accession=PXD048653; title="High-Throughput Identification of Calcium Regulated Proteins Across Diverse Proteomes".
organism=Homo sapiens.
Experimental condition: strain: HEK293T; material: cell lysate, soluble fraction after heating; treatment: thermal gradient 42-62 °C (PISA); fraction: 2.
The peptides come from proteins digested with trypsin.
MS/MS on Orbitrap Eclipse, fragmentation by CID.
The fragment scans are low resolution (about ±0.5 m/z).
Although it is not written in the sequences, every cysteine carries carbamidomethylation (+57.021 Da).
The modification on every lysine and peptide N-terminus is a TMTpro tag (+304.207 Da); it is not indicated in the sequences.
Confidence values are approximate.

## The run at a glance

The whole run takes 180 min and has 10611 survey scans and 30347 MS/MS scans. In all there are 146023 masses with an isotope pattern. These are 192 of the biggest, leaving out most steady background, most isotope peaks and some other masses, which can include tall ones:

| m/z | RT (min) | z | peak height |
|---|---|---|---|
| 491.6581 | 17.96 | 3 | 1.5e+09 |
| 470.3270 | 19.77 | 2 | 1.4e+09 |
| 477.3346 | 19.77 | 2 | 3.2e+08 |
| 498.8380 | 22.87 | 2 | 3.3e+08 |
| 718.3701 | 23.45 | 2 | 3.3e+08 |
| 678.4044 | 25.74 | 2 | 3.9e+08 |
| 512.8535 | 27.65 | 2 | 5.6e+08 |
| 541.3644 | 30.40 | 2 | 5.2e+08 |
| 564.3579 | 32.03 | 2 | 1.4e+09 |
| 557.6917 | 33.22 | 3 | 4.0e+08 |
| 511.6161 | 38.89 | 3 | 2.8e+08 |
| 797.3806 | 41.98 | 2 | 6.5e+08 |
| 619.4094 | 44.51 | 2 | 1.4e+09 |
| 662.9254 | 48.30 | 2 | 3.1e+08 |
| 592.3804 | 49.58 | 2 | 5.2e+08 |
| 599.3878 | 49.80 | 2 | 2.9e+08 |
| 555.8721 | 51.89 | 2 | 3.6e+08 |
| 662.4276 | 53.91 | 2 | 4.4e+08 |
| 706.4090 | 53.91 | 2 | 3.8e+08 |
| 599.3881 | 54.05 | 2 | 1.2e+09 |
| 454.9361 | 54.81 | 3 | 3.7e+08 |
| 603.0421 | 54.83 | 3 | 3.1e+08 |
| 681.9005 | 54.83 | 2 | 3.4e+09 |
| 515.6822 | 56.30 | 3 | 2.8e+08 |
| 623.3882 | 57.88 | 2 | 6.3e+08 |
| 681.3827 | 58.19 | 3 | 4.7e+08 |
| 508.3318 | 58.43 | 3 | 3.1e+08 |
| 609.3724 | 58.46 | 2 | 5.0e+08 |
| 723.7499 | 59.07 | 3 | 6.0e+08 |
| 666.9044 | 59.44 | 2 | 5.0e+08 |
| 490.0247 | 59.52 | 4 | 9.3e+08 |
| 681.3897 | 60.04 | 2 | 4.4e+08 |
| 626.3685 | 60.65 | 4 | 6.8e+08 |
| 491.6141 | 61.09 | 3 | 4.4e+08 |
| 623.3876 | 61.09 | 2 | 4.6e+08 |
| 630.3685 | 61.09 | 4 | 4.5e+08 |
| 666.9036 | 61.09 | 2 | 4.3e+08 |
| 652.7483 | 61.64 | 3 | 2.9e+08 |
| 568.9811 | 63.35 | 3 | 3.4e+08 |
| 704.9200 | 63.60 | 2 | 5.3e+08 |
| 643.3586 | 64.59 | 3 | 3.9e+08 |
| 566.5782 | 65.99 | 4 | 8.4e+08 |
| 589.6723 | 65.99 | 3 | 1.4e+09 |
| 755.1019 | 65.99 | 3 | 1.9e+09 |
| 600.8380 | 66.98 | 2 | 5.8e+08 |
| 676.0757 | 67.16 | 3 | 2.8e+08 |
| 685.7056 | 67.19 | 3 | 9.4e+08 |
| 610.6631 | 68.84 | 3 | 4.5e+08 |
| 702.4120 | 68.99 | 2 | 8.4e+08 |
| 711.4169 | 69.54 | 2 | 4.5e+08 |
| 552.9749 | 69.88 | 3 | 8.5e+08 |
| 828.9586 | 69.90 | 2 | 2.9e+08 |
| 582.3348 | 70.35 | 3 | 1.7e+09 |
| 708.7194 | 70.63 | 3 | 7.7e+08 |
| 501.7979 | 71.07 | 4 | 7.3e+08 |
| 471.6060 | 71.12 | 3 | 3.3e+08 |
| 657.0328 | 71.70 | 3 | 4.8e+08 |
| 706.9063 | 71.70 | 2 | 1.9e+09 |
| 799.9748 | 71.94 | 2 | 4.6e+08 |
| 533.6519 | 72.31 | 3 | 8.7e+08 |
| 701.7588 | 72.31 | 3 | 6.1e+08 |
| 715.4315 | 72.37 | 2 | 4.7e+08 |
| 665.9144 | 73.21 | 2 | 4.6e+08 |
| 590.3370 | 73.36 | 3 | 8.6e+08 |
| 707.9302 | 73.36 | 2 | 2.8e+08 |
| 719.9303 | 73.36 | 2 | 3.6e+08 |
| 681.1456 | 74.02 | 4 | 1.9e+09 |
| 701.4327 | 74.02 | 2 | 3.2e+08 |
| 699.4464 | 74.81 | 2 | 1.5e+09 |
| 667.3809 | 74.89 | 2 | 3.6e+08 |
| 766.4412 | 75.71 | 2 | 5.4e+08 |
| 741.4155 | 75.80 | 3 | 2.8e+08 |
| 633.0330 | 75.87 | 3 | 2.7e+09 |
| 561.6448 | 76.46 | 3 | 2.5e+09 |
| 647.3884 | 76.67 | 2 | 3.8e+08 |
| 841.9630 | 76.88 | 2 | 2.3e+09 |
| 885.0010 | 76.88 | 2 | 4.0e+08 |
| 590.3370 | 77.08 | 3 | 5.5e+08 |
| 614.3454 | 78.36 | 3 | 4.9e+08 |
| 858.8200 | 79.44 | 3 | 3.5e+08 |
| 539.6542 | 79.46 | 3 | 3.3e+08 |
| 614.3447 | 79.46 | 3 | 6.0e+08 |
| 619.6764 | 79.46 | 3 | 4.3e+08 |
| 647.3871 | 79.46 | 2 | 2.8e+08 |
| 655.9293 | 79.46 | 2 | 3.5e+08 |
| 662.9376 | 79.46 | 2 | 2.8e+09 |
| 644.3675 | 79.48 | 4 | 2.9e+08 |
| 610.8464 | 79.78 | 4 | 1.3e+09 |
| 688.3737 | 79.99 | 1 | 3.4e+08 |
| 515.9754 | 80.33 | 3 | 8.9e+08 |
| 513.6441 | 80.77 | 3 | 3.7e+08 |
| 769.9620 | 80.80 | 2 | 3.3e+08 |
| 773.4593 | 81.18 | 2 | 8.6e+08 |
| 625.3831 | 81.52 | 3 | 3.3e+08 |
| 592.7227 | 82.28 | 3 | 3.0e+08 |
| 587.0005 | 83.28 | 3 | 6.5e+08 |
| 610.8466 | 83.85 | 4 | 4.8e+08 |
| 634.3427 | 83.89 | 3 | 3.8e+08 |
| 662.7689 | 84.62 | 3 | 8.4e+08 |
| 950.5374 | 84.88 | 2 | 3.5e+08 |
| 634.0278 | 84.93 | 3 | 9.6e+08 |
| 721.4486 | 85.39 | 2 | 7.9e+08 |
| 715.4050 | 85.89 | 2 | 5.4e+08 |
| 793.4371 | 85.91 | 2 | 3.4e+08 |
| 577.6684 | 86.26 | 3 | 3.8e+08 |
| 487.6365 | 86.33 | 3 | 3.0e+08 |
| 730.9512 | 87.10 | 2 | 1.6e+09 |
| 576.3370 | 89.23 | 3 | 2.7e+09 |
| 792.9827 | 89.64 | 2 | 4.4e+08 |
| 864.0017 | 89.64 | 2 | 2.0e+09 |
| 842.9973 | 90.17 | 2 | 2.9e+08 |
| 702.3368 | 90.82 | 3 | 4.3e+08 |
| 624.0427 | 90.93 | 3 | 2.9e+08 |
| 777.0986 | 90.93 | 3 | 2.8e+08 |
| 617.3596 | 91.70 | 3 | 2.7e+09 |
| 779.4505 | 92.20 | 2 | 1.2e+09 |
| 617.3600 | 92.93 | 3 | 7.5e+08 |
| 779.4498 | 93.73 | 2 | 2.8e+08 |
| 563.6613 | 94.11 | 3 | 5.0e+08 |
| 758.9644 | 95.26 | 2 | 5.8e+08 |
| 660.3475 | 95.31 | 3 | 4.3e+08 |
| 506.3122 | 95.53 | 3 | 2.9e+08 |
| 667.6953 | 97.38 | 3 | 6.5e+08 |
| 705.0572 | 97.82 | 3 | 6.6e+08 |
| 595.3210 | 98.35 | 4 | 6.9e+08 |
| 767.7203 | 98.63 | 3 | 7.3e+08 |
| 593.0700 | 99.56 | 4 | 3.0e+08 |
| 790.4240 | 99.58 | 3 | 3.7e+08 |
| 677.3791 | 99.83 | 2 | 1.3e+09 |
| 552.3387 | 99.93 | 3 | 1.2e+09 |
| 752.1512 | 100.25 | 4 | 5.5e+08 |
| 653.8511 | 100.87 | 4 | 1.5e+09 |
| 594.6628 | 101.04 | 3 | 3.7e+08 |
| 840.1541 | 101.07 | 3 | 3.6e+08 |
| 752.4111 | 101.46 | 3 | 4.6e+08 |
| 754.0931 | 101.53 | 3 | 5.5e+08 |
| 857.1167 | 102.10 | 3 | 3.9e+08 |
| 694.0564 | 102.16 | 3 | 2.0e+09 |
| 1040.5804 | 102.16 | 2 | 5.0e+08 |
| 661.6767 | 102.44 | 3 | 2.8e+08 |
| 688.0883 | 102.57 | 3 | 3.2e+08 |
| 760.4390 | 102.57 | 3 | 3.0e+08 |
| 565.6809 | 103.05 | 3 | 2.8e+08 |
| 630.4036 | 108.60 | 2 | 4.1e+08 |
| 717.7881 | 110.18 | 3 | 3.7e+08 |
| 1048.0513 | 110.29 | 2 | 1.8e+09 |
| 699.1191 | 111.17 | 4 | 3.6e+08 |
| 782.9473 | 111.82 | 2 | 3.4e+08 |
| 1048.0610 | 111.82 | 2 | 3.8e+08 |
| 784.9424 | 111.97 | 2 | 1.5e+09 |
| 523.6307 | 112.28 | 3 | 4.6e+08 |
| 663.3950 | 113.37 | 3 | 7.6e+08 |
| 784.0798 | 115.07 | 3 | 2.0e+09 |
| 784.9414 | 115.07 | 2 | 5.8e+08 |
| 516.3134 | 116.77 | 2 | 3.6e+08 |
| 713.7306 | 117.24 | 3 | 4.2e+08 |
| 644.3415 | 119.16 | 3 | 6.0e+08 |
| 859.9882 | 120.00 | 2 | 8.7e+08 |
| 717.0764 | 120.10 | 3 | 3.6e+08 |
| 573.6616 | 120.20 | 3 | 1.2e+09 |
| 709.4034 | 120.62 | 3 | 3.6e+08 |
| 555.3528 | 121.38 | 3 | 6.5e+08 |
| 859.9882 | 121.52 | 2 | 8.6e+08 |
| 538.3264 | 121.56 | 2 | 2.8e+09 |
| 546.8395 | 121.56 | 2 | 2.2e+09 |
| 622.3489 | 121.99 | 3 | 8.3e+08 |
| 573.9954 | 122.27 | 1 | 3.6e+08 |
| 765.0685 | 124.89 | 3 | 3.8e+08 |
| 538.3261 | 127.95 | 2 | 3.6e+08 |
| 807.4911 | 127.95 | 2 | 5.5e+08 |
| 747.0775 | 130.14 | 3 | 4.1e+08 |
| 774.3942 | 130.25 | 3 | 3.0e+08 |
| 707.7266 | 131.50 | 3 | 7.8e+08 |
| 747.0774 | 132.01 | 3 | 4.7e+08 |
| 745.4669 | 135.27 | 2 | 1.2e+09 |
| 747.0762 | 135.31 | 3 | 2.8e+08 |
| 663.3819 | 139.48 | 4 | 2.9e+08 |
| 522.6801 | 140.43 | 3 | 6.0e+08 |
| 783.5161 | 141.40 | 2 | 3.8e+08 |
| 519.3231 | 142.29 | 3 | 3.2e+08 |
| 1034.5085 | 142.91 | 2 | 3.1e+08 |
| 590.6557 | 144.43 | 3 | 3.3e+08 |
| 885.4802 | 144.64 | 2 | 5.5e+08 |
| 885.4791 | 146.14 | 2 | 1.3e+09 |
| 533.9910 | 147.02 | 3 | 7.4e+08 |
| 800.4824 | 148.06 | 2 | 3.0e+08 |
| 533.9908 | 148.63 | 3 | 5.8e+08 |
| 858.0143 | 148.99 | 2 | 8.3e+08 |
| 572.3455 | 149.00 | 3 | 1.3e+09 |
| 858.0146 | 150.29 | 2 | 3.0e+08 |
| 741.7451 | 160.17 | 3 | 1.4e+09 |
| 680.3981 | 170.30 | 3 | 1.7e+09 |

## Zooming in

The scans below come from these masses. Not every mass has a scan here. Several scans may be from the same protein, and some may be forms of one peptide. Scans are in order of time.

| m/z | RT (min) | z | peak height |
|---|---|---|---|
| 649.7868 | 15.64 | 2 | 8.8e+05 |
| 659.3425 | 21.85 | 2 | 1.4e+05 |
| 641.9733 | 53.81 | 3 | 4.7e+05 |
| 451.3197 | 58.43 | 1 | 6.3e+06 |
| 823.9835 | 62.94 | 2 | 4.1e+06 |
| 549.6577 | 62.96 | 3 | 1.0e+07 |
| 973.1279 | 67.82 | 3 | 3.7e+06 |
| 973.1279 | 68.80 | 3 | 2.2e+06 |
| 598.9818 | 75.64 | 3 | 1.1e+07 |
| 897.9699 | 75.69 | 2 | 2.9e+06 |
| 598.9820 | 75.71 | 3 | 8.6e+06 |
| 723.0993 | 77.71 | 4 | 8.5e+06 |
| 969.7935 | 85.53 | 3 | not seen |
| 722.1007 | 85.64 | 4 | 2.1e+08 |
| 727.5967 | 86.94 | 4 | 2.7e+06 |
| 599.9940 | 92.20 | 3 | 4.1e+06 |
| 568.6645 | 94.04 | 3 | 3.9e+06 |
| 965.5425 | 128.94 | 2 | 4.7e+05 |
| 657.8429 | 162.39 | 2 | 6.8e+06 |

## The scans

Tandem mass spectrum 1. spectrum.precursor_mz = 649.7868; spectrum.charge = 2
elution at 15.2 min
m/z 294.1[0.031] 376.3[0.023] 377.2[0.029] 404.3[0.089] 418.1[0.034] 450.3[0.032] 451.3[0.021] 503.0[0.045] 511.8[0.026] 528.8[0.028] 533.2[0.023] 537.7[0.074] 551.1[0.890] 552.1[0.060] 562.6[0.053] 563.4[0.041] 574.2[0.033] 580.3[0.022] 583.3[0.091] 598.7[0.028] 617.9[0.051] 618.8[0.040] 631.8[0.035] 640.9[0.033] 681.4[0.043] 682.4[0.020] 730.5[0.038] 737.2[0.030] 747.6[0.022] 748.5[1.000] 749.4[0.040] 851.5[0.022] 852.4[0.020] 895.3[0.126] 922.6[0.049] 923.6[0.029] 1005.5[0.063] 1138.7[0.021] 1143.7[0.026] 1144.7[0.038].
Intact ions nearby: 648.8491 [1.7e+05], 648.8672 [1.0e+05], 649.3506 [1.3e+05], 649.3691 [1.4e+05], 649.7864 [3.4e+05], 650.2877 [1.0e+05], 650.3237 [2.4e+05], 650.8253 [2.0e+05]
Peak annotations:
- y2, 294.1
- y4, 551.1
- y6, 737.2
- y8, 895.3
- b1, 404.3
- b5, 748.5
- b7, 1005.5
- y4-H2O, 533.2
- b5-H2O, 730.5
- a1, 376.3
- p-H2O²⁺, 640.9
- y4 iso1, 552.1
- b5 iso1, 749.4
Interpretation: VGTGEPCCD [firm, 98%]
Source protein: 6-phosphogluconate dehydrogenase, decarboxylating (PGD, P52209)

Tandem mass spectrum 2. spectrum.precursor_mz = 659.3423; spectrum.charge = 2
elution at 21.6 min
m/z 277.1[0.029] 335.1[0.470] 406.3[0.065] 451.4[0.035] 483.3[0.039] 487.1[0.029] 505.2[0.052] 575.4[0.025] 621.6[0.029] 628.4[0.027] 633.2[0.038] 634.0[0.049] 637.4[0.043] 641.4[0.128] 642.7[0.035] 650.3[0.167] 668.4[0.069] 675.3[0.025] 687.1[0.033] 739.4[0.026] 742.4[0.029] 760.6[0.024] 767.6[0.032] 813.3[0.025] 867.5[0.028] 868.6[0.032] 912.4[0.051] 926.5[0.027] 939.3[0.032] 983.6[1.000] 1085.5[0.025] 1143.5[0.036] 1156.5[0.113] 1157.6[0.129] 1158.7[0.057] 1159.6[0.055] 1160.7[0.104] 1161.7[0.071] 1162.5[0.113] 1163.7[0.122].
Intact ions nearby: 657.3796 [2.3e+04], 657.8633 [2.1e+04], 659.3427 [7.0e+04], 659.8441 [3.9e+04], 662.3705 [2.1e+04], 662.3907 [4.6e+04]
Peak annotations:
- y2, 335.1
- y6, 813.3
- y7, 912.4
- b1, 406.3
- b2, 505.2
- b3, 668.4
- b4, 767.6
- b5, 868.6
- b6, 983.6
- b7, 1143.5
- y5-NH3, 633.2
Interpretation: TVYVTDCR [firm, 99%]
Source protein: Zinc finger protein 618 (ZNF618, Q5T7W0)

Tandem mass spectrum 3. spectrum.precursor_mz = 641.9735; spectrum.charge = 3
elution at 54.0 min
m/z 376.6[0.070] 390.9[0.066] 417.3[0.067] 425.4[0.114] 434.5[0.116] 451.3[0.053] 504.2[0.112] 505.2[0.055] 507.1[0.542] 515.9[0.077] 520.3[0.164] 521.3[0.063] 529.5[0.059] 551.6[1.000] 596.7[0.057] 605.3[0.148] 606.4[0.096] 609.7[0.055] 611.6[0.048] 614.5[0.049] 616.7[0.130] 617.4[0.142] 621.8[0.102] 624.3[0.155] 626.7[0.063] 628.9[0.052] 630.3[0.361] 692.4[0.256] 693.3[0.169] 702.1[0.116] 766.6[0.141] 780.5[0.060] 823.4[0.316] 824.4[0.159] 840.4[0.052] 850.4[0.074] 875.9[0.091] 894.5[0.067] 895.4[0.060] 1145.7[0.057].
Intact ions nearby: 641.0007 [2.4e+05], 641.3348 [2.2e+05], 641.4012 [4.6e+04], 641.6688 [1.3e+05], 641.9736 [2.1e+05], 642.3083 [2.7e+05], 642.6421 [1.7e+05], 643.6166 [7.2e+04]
Peak annotations:
- y4, 504.2
- y5, 605.3
- y6, 692.4
- y7, 823.4
- y8, 894.5
- y9²⁺, 529.5
- b2, 520.3
- b3, 617.4
- b4, 780.5
- b5²⁺, 434.5
- b7²⁺, 551.6
- b8²⁺, 616.7
- b13²⁺, 875.9
- b5-NH3, 850.4
- b11-H2O²⁺, 766.6
- b2 iso1, 521.3
- y7 iso1, 824.4
Interpretation: TNPYSYAMSTEEAR [firm, 99%]
Source protein: Baculoviral IAP repeat-containing protein 2 (BIRC2, Q13490)

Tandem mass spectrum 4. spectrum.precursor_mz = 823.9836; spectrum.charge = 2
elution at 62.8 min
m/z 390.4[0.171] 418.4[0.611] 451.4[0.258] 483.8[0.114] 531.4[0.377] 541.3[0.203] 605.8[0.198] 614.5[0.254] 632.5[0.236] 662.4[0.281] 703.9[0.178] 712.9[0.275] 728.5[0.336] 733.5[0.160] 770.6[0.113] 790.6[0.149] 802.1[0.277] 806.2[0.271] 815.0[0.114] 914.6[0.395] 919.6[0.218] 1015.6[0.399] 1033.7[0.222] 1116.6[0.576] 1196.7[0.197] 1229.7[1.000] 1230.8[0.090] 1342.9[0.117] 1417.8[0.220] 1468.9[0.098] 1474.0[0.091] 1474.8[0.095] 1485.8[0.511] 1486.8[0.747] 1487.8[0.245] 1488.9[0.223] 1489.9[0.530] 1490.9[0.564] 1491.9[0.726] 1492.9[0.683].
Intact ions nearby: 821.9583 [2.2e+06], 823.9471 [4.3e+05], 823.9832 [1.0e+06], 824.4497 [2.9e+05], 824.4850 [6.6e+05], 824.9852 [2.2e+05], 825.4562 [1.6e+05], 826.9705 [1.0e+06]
Peak annotations:
- y1, 451.4
- y3, 728.5
- y5, 914.6
- y6, 1015.6
- y7, 1116.6
- y8, 1229.7
- b1, 418.4
- b2, 531.4
- b3, 632.5
- b4, 733.5
- b5, 790.6
- b6, 919.6
- b7, 1033.7
- b8, 1196.7
- a1, 390.4
- y2 or b3-H2O, 614.5
- p-H2O²⁺, 815.0
- y8 iso1, 1230.8
Interpretation: ILTTGENYK [firm, 99%]
Source protein: Baculoviral IAP repeat-containing protein 2 (BIRC2, Q13490)

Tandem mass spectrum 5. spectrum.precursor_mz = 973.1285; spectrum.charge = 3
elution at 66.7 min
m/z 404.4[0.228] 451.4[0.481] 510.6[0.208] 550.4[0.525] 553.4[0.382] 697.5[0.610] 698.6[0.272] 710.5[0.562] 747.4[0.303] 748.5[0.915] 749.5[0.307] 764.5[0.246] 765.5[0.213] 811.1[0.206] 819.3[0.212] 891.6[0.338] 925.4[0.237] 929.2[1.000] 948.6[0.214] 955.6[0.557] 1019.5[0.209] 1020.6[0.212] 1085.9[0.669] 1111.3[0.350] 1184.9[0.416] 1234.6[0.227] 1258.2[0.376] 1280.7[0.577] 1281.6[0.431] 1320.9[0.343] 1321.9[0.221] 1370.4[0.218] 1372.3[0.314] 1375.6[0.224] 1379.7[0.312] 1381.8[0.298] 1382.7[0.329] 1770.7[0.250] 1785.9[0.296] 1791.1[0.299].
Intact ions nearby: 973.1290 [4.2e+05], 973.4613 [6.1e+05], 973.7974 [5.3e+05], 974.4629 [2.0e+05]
Peak annotations:
- y1, 451.4
- y2, 550.4
- y3, 697.5
- y5, 891.6
- y7, 1019.5
- y7²⁺, 510.6
- y10, 1320.9
- y11²⁺, 710.5
- y16²⁺, 1085.9
- b1, 404.4
- b5, 748.5
- b9, 1280.7
- b18²⁺, 1111.3
- b19²⁺, 1184.9
- y12²⁺ or b12-H2O²⁺, 819.3
- y3 iso1, 698.6
- b5 iso1, 749.5
- b9 iso1, 1281.6
- y10 iso1, 1321.9
Interpretation: VGTGEPCCDW(+31.99)VGDEGAGHFVK [good, 90%]
Source protein: 6-phosphogluconate dehydrogenase, decarboxylating (PGD, P52209)

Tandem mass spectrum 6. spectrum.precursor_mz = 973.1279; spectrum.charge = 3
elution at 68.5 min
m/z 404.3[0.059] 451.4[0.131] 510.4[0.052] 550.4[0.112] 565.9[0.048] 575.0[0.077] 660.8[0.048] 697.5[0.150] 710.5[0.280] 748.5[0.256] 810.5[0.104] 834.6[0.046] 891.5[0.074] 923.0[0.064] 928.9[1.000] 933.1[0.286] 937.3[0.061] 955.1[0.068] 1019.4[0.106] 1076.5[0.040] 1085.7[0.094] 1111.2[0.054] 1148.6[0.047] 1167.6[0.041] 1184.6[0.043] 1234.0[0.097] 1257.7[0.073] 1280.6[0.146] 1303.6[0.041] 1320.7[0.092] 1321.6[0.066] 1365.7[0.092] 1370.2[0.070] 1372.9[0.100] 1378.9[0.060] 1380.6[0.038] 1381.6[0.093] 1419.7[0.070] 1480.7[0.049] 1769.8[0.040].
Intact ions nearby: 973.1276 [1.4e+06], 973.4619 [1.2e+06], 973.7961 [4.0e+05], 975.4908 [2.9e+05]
The same precursor as scan 5, but 2 min later. Shared peaks include that scan's y1, y2, y3, y5, y7²⁺, y10, y11²⁺ and y16²⁺.
Peak annotations:
- y1, 451.4
- y2, 550.4
- y3, 697.5
- y4, 834.6
- y5, 891.5
- y7²⁺, 510.4
- y8, 1148.6
- y8²⁺, 575.0
- y10, 1320.7
- y10²⁺, 660.8
- y11, 1419.7
- y11²⁺, 710.5
- y16²⁺, 1085.7
- y20²⁺, 1257.7
- b1, 404.3
- b5, 748.5
- b9, 1280.6
- b13, 1769.8
- b18²⁺, 1111.2
- b19²⁺, 1184.6
- b20²⁺, 1234.0
- y12-H2O²⁺, 810.5
- y16-H2O²⁺, 1076.5
- b10-H2O, 1480.7
- y10 iso1, 1321.6
Interpretation: VGTGEPCCDW(+31.99)VGDEGAGHFVK [good, 90%]
Source protein: 6-phosphogluconate dehydrogenase, decarboxylating (PGD, P52209)

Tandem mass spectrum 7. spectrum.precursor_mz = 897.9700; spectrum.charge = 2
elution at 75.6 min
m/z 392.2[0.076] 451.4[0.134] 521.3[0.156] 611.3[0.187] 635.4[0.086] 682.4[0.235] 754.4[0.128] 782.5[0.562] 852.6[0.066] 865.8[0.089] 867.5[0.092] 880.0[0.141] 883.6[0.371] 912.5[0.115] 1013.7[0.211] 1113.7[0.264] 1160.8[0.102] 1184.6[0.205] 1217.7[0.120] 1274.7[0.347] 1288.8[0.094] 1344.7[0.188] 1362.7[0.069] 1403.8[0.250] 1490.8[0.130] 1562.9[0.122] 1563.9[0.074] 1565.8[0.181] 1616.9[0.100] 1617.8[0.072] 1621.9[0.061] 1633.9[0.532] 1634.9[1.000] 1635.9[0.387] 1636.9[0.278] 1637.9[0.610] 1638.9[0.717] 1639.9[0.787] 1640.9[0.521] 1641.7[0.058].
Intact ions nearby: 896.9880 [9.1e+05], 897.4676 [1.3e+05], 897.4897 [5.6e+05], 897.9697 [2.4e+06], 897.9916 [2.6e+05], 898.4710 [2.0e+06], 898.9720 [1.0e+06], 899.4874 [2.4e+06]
Peak annotations:
- y1, 451.4
- y2, 611.3
- y3, 682.4
- y5, 1013.7
- y6, 1160.8
- y7, 1217.7
- y8, 1274.7
- y9, 1403.8
- b1, 392.2
- b2, 521.3
- b4, 635.4
- b5, 782.5
- b7, 1113.7
- b8, 1184.6
- b9, 1344.7
Interpretation: SEGGFIW(+31.99)ACK [good, 90%]
Source protein: Isocitrate dehydrogenase [NADP] cytoplasmic (IDH1, O75874)

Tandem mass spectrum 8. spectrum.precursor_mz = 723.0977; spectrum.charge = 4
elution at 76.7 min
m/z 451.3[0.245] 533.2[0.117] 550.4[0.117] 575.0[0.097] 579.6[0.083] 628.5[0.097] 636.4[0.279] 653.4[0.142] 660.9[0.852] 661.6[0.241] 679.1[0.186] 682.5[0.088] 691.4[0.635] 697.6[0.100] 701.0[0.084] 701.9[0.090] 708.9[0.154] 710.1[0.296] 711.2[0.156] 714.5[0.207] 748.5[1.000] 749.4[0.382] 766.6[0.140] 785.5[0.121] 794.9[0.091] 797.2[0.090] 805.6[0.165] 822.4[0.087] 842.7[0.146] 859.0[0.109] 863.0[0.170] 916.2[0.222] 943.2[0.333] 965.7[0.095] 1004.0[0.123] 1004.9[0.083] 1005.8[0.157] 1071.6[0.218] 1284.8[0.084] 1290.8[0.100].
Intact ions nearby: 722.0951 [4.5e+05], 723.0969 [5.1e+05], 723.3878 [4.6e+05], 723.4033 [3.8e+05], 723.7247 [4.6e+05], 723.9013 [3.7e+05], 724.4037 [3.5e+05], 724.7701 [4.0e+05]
Against scan 6, the neutral mass is about 28.00 Da lighter. The peaks in common include scan 6's b5, y1, y2, y3, y8²⁺ and y10²⁺. Moved by the same mass, divided by the ion's charge: that scan's y16²⁺ to 1071.6.
Peak annotations:
- y1, 451.3
- y2, 550.4
- y3, 697.6
- y8²⁺, 575.0
- y10²⁺, 660.9
- y12²⁺, 805.6
- y13²⁺, 863.0
- y14²⁺, 943.2
- y15³⁺, 682.5
- y16²⁺, 1071.6
- b5, 748.5
- b11²⁺, 785.5
- b5 iso1, 749.4
Interpretation: VGTGEPCCDW(+3.99)VGDEGAGHFVK [good, 85%]; anything else [speculative, 15%]
Source protein: 6-phosphogluconate dehydrogenase, decarboxylating (PGD, P52209)

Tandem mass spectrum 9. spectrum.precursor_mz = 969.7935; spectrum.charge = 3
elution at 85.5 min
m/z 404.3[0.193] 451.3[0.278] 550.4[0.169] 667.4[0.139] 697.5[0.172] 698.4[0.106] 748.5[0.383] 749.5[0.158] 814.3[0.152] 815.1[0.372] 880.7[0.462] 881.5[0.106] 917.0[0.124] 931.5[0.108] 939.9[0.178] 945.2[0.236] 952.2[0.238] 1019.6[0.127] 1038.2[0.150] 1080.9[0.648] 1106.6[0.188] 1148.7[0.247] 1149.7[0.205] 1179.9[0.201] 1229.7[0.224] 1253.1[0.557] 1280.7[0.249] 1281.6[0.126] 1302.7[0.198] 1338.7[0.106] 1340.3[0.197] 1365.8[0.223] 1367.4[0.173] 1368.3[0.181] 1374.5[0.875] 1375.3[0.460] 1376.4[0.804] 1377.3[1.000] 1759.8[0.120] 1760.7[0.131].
Peak annotations:
- y1, 451.3
- y2, 550.4
- y3, 697.5
- y7, 1019.6
- y8, 1148.7
- y12²⁺, 814.3
- y14²⁺, 952.2
- y16²⁺, 1080.9
- b1, 404.3
- b5, 748.5
- b9, 1280.7
- b13, 1759.8
- b13²⁺, 880.7
- b14²⁺, 945.2
- b19²⁺, 1179.9
- b5 iso1, 749.5
- y8 iso1, 1149.7
- b9 iso1, 1281.6
- b13 iso1, 1760.7
Interpretation: VGTGEPCCDWVGDEGAGHFVK with a sodium ion in place of a proton (+21.982 Da) (unlocalised) [tentative, 40%]; anything else [tentative, 60%]
Source protein: 6-phosphogluconate dehydrogenase, decarboxylating (PGD, P52209), if the peptide is right

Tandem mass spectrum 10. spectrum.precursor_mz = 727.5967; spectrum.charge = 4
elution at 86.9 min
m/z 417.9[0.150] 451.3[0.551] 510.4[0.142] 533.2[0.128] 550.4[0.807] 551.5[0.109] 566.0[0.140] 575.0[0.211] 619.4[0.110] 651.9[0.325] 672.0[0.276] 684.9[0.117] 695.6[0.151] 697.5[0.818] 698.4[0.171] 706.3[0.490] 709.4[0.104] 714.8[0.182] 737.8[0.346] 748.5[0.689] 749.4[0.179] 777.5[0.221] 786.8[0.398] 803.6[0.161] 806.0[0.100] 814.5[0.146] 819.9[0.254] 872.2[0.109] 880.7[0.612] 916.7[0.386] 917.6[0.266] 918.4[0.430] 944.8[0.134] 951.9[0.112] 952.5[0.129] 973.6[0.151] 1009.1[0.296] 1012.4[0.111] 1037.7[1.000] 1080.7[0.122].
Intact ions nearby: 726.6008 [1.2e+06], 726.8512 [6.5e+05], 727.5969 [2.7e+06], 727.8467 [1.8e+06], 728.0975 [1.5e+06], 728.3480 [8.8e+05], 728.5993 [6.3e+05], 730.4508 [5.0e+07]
Relative to scan 6, the neutral mass is about 10.00 Da lighter. Shared peaks include scan 6's b5, y1, y2, y3, y7²⁺ and y8²⁺. Moved by the same mass, divided by the ion's charge: scan 6's y16²⁺ to 1080.7.
Peak annotations:
- y1, 451.3
- y2, 550.4
- y3, 697.5
- y4²⁺, 417.9
- y7²⁺, 510.4
- y8²⁺, 575.0
- y12²⁺, 803.6
- y13²⁺, 872.2
- y14²⁺, 951.9
- y16²⁺, 1080.7
- b4, 619.4
- b5, 748.5
- b13²⁺, 880.7
- b15²⁺, 973.6
- b16²⁺, 1009.1
- b17²⁺, 1037.7
- y2 iso1, 551.5
- y3 iso1, 698.4
- b5 iso1, 749.4
Interpretation: VGTGEPCCDWVGDEGAGHFVK with a sodium ion in place of a proton (+21.982 Da) (unlocalised) [good, 90%]
Source protein: 6-phosphogluconate dehydrogenase, decarboxylating (PGD, P52209)

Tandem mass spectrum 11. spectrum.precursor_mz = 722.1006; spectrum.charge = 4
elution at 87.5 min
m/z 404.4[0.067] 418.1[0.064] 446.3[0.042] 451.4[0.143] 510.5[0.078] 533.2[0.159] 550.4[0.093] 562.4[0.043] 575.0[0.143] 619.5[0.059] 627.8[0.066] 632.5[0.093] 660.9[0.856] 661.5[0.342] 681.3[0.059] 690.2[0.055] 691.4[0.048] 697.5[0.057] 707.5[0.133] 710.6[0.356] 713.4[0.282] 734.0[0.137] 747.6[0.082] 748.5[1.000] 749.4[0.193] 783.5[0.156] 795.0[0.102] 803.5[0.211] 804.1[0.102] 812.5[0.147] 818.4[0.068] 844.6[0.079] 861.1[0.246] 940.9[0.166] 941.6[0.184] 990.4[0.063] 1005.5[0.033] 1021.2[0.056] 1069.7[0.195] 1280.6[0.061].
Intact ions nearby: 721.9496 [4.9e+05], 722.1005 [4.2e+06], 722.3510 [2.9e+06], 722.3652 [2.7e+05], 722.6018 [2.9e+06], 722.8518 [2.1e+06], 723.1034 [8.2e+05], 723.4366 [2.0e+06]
Relative to scan 8, this peptide measures about 3.99 Da lighter. Recurring here: scan 8's b5, y1, y2, y3, y8²⁺ and y10²⁺. Moved by the same mass, divided by the ion's charge: scan 8's b11²⁺ to 783.5, y13²⁺ to 861.1, y14²⁺ to 940.9, y15³⁺ to 681.3, y16²⁺ to 1069.7.
Peak annotations:
- y1, 451.4
- y2, 550.4
- y3, 697.5
- y4²⁺, 418.1
- y5²⁺, 446.3
- y7²⁺, 510.5
- y8²⁺, 575.0
- y9²⁺, 632.5
- y10²⁺, 660.9
- y11²⁺, 710.6
- y13²⁺, 861.1
- y14²⁺, 940.9
- y14³⁺, 627.8
- y15²⁺, 1021.2
- y15³⁺, 681.3
- y16²⁺, 1069.7
- y16³⁺, 713.4
- b1, 404.4
- b3, 562.4
- b4, 619.5
- b5, 748.5
- b7, 1005.5
- b9, 1280.6
- b10²⁺, 734.0
- b11²⁺, 783.5
- b5 iso1, 749.4
Interpretation: VGTGEPCCDWVGDEGAGHFVK [firm, 99%]
Source protein: 6-phosphogluconate dehydrogenase, decarboxylating (PGD, P52209)

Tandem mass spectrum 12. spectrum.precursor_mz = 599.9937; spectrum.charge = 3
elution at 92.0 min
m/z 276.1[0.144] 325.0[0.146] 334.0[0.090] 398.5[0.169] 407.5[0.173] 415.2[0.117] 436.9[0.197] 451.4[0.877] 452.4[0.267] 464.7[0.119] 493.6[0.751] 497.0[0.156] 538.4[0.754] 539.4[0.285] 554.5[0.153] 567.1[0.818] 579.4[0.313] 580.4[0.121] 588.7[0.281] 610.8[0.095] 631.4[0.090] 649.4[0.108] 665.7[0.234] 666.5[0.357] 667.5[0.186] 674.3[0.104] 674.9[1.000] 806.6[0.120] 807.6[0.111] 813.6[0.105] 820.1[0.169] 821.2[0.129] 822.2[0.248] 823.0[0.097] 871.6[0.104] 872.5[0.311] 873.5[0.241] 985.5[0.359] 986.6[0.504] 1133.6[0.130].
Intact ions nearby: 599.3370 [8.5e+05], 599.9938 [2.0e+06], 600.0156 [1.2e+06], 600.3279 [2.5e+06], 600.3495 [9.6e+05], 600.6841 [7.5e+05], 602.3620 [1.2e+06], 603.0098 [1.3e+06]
Peak annotations:
- y1, 451.4
- y2, 538.4
- y3, 666.5
- y3²⁺, 334.0
- y4, 813.6
- y4²⁺, 407.5
- b5, 872.5
- b5²⁺, 436.9
- b6, 985.5
- b6²⁺, 493.6
- b7²⁺, 567.1
- b9²⁺, 674.3
- y3-NH3, 649.4
- y1 iso1, 452.4
- y2 iso1, 539.4
- y3 iso1, 667.5
Interpretation: YGSMEIFQSK [firm, 99%]
Source protein: CWF19-like protein 2 (CWF19L2, Q2TBE0)

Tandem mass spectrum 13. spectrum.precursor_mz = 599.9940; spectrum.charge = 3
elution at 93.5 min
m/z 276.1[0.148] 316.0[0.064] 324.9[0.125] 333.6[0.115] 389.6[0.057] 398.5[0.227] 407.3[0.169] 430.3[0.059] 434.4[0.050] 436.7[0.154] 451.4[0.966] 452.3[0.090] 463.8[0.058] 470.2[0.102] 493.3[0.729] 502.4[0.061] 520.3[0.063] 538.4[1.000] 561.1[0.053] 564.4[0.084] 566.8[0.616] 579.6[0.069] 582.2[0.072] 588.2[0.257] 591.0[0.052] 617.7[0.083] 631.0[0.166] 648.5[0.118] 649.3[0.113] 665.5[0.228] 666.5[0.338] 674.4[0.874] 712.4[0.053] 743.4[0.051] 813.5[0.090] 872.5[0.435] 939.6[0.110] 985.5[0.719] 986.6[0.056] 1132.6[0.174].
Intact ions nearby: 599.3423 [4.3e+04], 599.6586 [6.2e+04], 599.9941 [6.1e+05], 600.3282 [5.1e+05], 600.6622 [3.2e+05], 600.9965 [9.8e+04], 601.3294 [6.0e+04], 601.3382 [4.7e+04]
Same precursor as scan 12, but 2 min later. Shared peaks include that scan's b6²⁺, b7²⁺, b9²⁺, y1, y2, y3, y4 and y4²⁺.
Peak annotations:
- y1, 451.4
- y2, 538.4
- y3, 666.5
- y4, 813.5
- y4²⁺, 407.3
- y5²⁺, 463.8
- b4, 743.4
- b5, 872.5
- b5²⁺, 436.7
- b6, 985.5
- b6²⁺, 493.3
- b7, 1132.6
- b7²⁺, 566.8
- b8²⁺, 631.0
- b9²⁺, 674.4
- y1-NH3, 434.4
- y3-H2O, 648.5
- b9-H2O²⁺, 665.5
- y1 iso1, 452.3
- b6 iso1, 986.6
Interpretation: YGSMEIFQSK [firm, 99%]
Source protein: CWF19-like protein 2 (CWF19L2, Q2TBE0)

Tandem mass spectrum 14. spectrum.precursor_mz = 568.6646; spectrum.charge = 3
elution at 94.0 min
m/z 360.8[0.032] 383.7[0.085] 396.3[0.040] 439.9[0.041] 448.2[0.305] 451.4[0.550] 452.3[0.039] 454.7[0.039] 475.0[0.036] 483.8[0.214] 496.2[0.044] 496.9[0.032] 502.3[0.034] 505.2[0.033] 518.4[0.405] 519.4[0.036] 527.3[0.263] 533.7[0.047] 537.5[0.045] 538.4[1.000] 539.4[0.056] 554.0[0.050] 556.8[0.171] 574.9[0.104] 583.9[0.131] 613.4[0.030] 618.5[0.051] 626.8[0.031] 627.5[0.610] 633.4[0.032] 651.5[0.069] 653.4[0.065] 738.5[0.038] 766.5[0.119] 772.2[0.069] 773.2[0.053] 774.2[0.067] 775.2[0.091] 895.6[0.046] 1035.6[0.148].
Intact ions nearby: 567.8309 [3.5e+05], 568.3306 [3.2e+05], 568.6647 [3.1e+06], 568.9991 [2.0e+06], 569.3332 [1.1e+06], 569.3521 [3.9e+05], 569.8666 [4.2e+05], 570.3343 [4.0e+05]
Peak annotations:
- y1, 451.4
- y2, 538.4
- y3, 651.5
- y4, 738.5
- b3, 653.4
- b4, 766.5
- b5, 895.6
- b5²⁺, 448.2
- b6²⁺, 483.8
- b7²⁺, 527.3
- b9²⁺, 627.5
- y3-H2O, 633.4
- y5-H2O²⁺, 396.3
- b6-H2O²⁺, 475.0
- b7-H2O, 1035.6
- b7-H2O²⁺, 518.4
- b9-H2O²⁺, 618.5
- y1 iso1, 452.3
Interpretation: SFNLEASLSK [firm, 99%]
Source protein: Vacuolar protein sorting-associated protein 8 homolog (VPS8, Q8N3P4)

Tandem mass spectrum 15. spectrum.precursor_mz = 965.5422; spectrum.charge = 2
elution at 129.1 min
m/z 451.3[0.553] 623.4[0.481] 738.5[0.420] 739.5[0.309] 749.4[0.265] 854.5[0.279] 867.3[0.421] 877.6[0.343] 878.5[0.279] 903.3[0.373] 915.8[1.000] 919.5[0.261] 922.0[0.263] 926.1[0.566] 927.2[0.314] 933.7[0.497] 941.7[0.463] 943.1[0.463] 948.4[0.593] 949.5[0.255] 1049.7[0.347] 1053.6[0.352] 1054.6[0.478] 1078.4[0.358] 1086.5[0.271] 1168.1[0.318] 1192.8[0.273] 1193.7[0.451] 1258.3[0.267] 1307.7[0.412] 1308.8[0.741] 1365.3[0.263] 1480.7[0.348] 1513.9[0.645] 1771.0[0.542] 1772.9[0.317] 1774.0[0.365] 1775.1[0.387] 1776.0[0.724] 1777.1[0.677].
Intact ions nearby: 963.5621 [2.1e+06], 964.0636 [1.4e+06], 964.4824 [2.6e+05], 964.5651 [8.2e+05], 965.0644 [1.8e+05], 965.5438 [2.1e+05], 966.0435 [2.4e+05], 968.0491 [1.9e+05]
Peak annotations:
- y1, 451.3
- y3, 623.4
- y4, 738.5
- y7, 1053.6
- b4, 749.4
- b5, 877.6
- b8, 1192.8
- b9, 1307.7
Interpretation: LSLMQSLDDATK [good, 90%]
Source protein: Spindle assembly abnormal protein 6 homolog (SASS6, Q6UVJ0)

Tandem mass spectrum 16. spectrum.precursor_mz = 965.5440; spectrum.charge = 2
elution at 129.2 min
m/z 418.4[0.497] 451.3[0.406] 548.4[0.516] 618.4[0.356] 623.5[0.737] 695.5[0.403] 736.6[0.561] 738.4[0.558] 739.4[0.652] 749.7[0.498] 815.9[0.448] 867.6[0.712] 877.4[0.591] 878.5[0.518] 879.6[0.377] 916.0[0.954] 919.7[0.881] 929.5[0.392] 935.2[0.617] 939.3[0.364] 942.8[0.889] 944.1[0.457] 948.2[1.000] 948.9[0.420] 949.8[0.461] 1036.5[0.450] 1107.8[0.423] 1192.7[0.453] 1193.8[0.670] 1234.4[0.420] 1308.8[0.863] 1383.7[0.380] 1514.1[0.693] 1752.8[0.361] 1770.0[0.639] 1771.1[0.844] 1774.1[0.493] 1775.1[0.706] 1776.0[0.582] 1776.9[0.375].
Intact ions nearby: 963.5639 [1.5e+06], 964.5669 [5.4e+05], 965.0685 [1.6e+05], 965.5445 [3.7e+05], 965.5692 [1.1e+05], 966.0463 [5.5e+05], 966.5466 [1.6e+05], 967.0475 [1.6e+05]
Same precursor as scan 15 and at about the same time. Recurring here: scan 15's b4, b5, b8, y1, y3 and y4.
Peak annotations:
- y1, 451.3
- y3, 623.5
- y4, 738.4
- b1, 418.4
- b3, 618.4
- b4, 749.7
- b5, 877.4
- b8, 1192.7
Interpretation: LSLMQSLDDATK [firm, 99%]
Source protein: Spindle assembly abnormal protein 6 homolog (SASS6, Q6UVJ0)

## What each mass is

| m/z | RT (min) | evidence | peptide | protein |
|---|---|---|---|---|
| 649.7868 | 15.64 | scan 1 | VGTGEPCCD | PGD |
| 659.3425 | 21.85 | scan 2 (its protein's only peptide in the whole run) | TVYVTDCR | ZNF618 (rests on one peptide) |
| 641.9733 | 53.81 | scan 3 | TNPYSYAMSTEEAR | BIRC2 |
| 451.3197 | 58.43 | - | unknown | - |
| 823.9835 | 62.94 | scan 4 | ILTTGENYK | BIRC2 |
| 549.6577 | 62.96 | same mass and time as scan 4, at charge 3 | ILTTGENYK | BIRC2 |
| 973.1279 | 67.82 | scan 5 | VGTGEPCCDW(+31.99)VGDEGAGHFVK | PGD |
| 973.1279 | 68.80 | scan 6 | VGTGEPCCDW(+31.99)VGDEGAGHFVK | PGD |
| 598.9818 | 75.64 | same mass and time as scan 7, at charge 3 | SEGGFIW(+31.99)ACK | IDH1 |
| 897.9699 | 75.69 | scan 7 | SEGGFIW(+31.99)ACK | IDH1 |
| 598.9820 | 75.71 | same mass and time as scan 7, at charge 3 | SEGGFIW(+31.99)ACK | IDH1 |
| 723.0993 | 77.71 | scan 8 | VGTGEPCCDW(+3.99)VGDEGAGHFVK | PGD |
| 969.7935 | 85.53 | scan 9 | VGTGEPCCDWVGDEGAGHFVK plus a sodium ion in place of a proton (+21.982 Da), site not determined (only a guess) | PGD, if the peptide is right |
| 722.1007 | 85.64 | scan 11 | VGTGEPCCDWVGDEGAGHFVK | PGD |
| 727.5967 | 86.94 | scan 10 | VGTGEPCCDWVGDEGAGHFVK + a sodium ion in place of a proton (+21.982 Da) (site open) | PGD |
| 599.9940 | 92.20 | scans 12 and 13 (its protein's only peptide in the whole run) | YGSMEIFQSK | CWF19L2 (rests on one peptide) |
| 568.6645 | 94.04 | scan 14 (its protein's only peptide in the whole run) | SFNLEASLSK | VPS8 (rests on one peptide) |
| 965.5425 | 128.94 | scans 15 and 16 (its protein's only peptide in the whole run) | LSLMQSLDDATK | SASS6 (rests on one peptide) |
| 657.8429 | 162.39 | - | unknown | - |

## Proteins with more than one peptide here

- Scans 1, 5, 6, 8, 10 and 11: 2 peptides of 6-phosphogluconate dehydrogenase, decarboxylating (PGD, P52209). These scans cover residues 164-184 of its 483 residues. Scan 9 may belong here too.
- Scans 3 and 4: 2 peptides of Baculoviral IAP repeat-containing protein 2 (BIRC2, Q13490). These scans cover residues 174-187 and 417-425 of its 618 residues.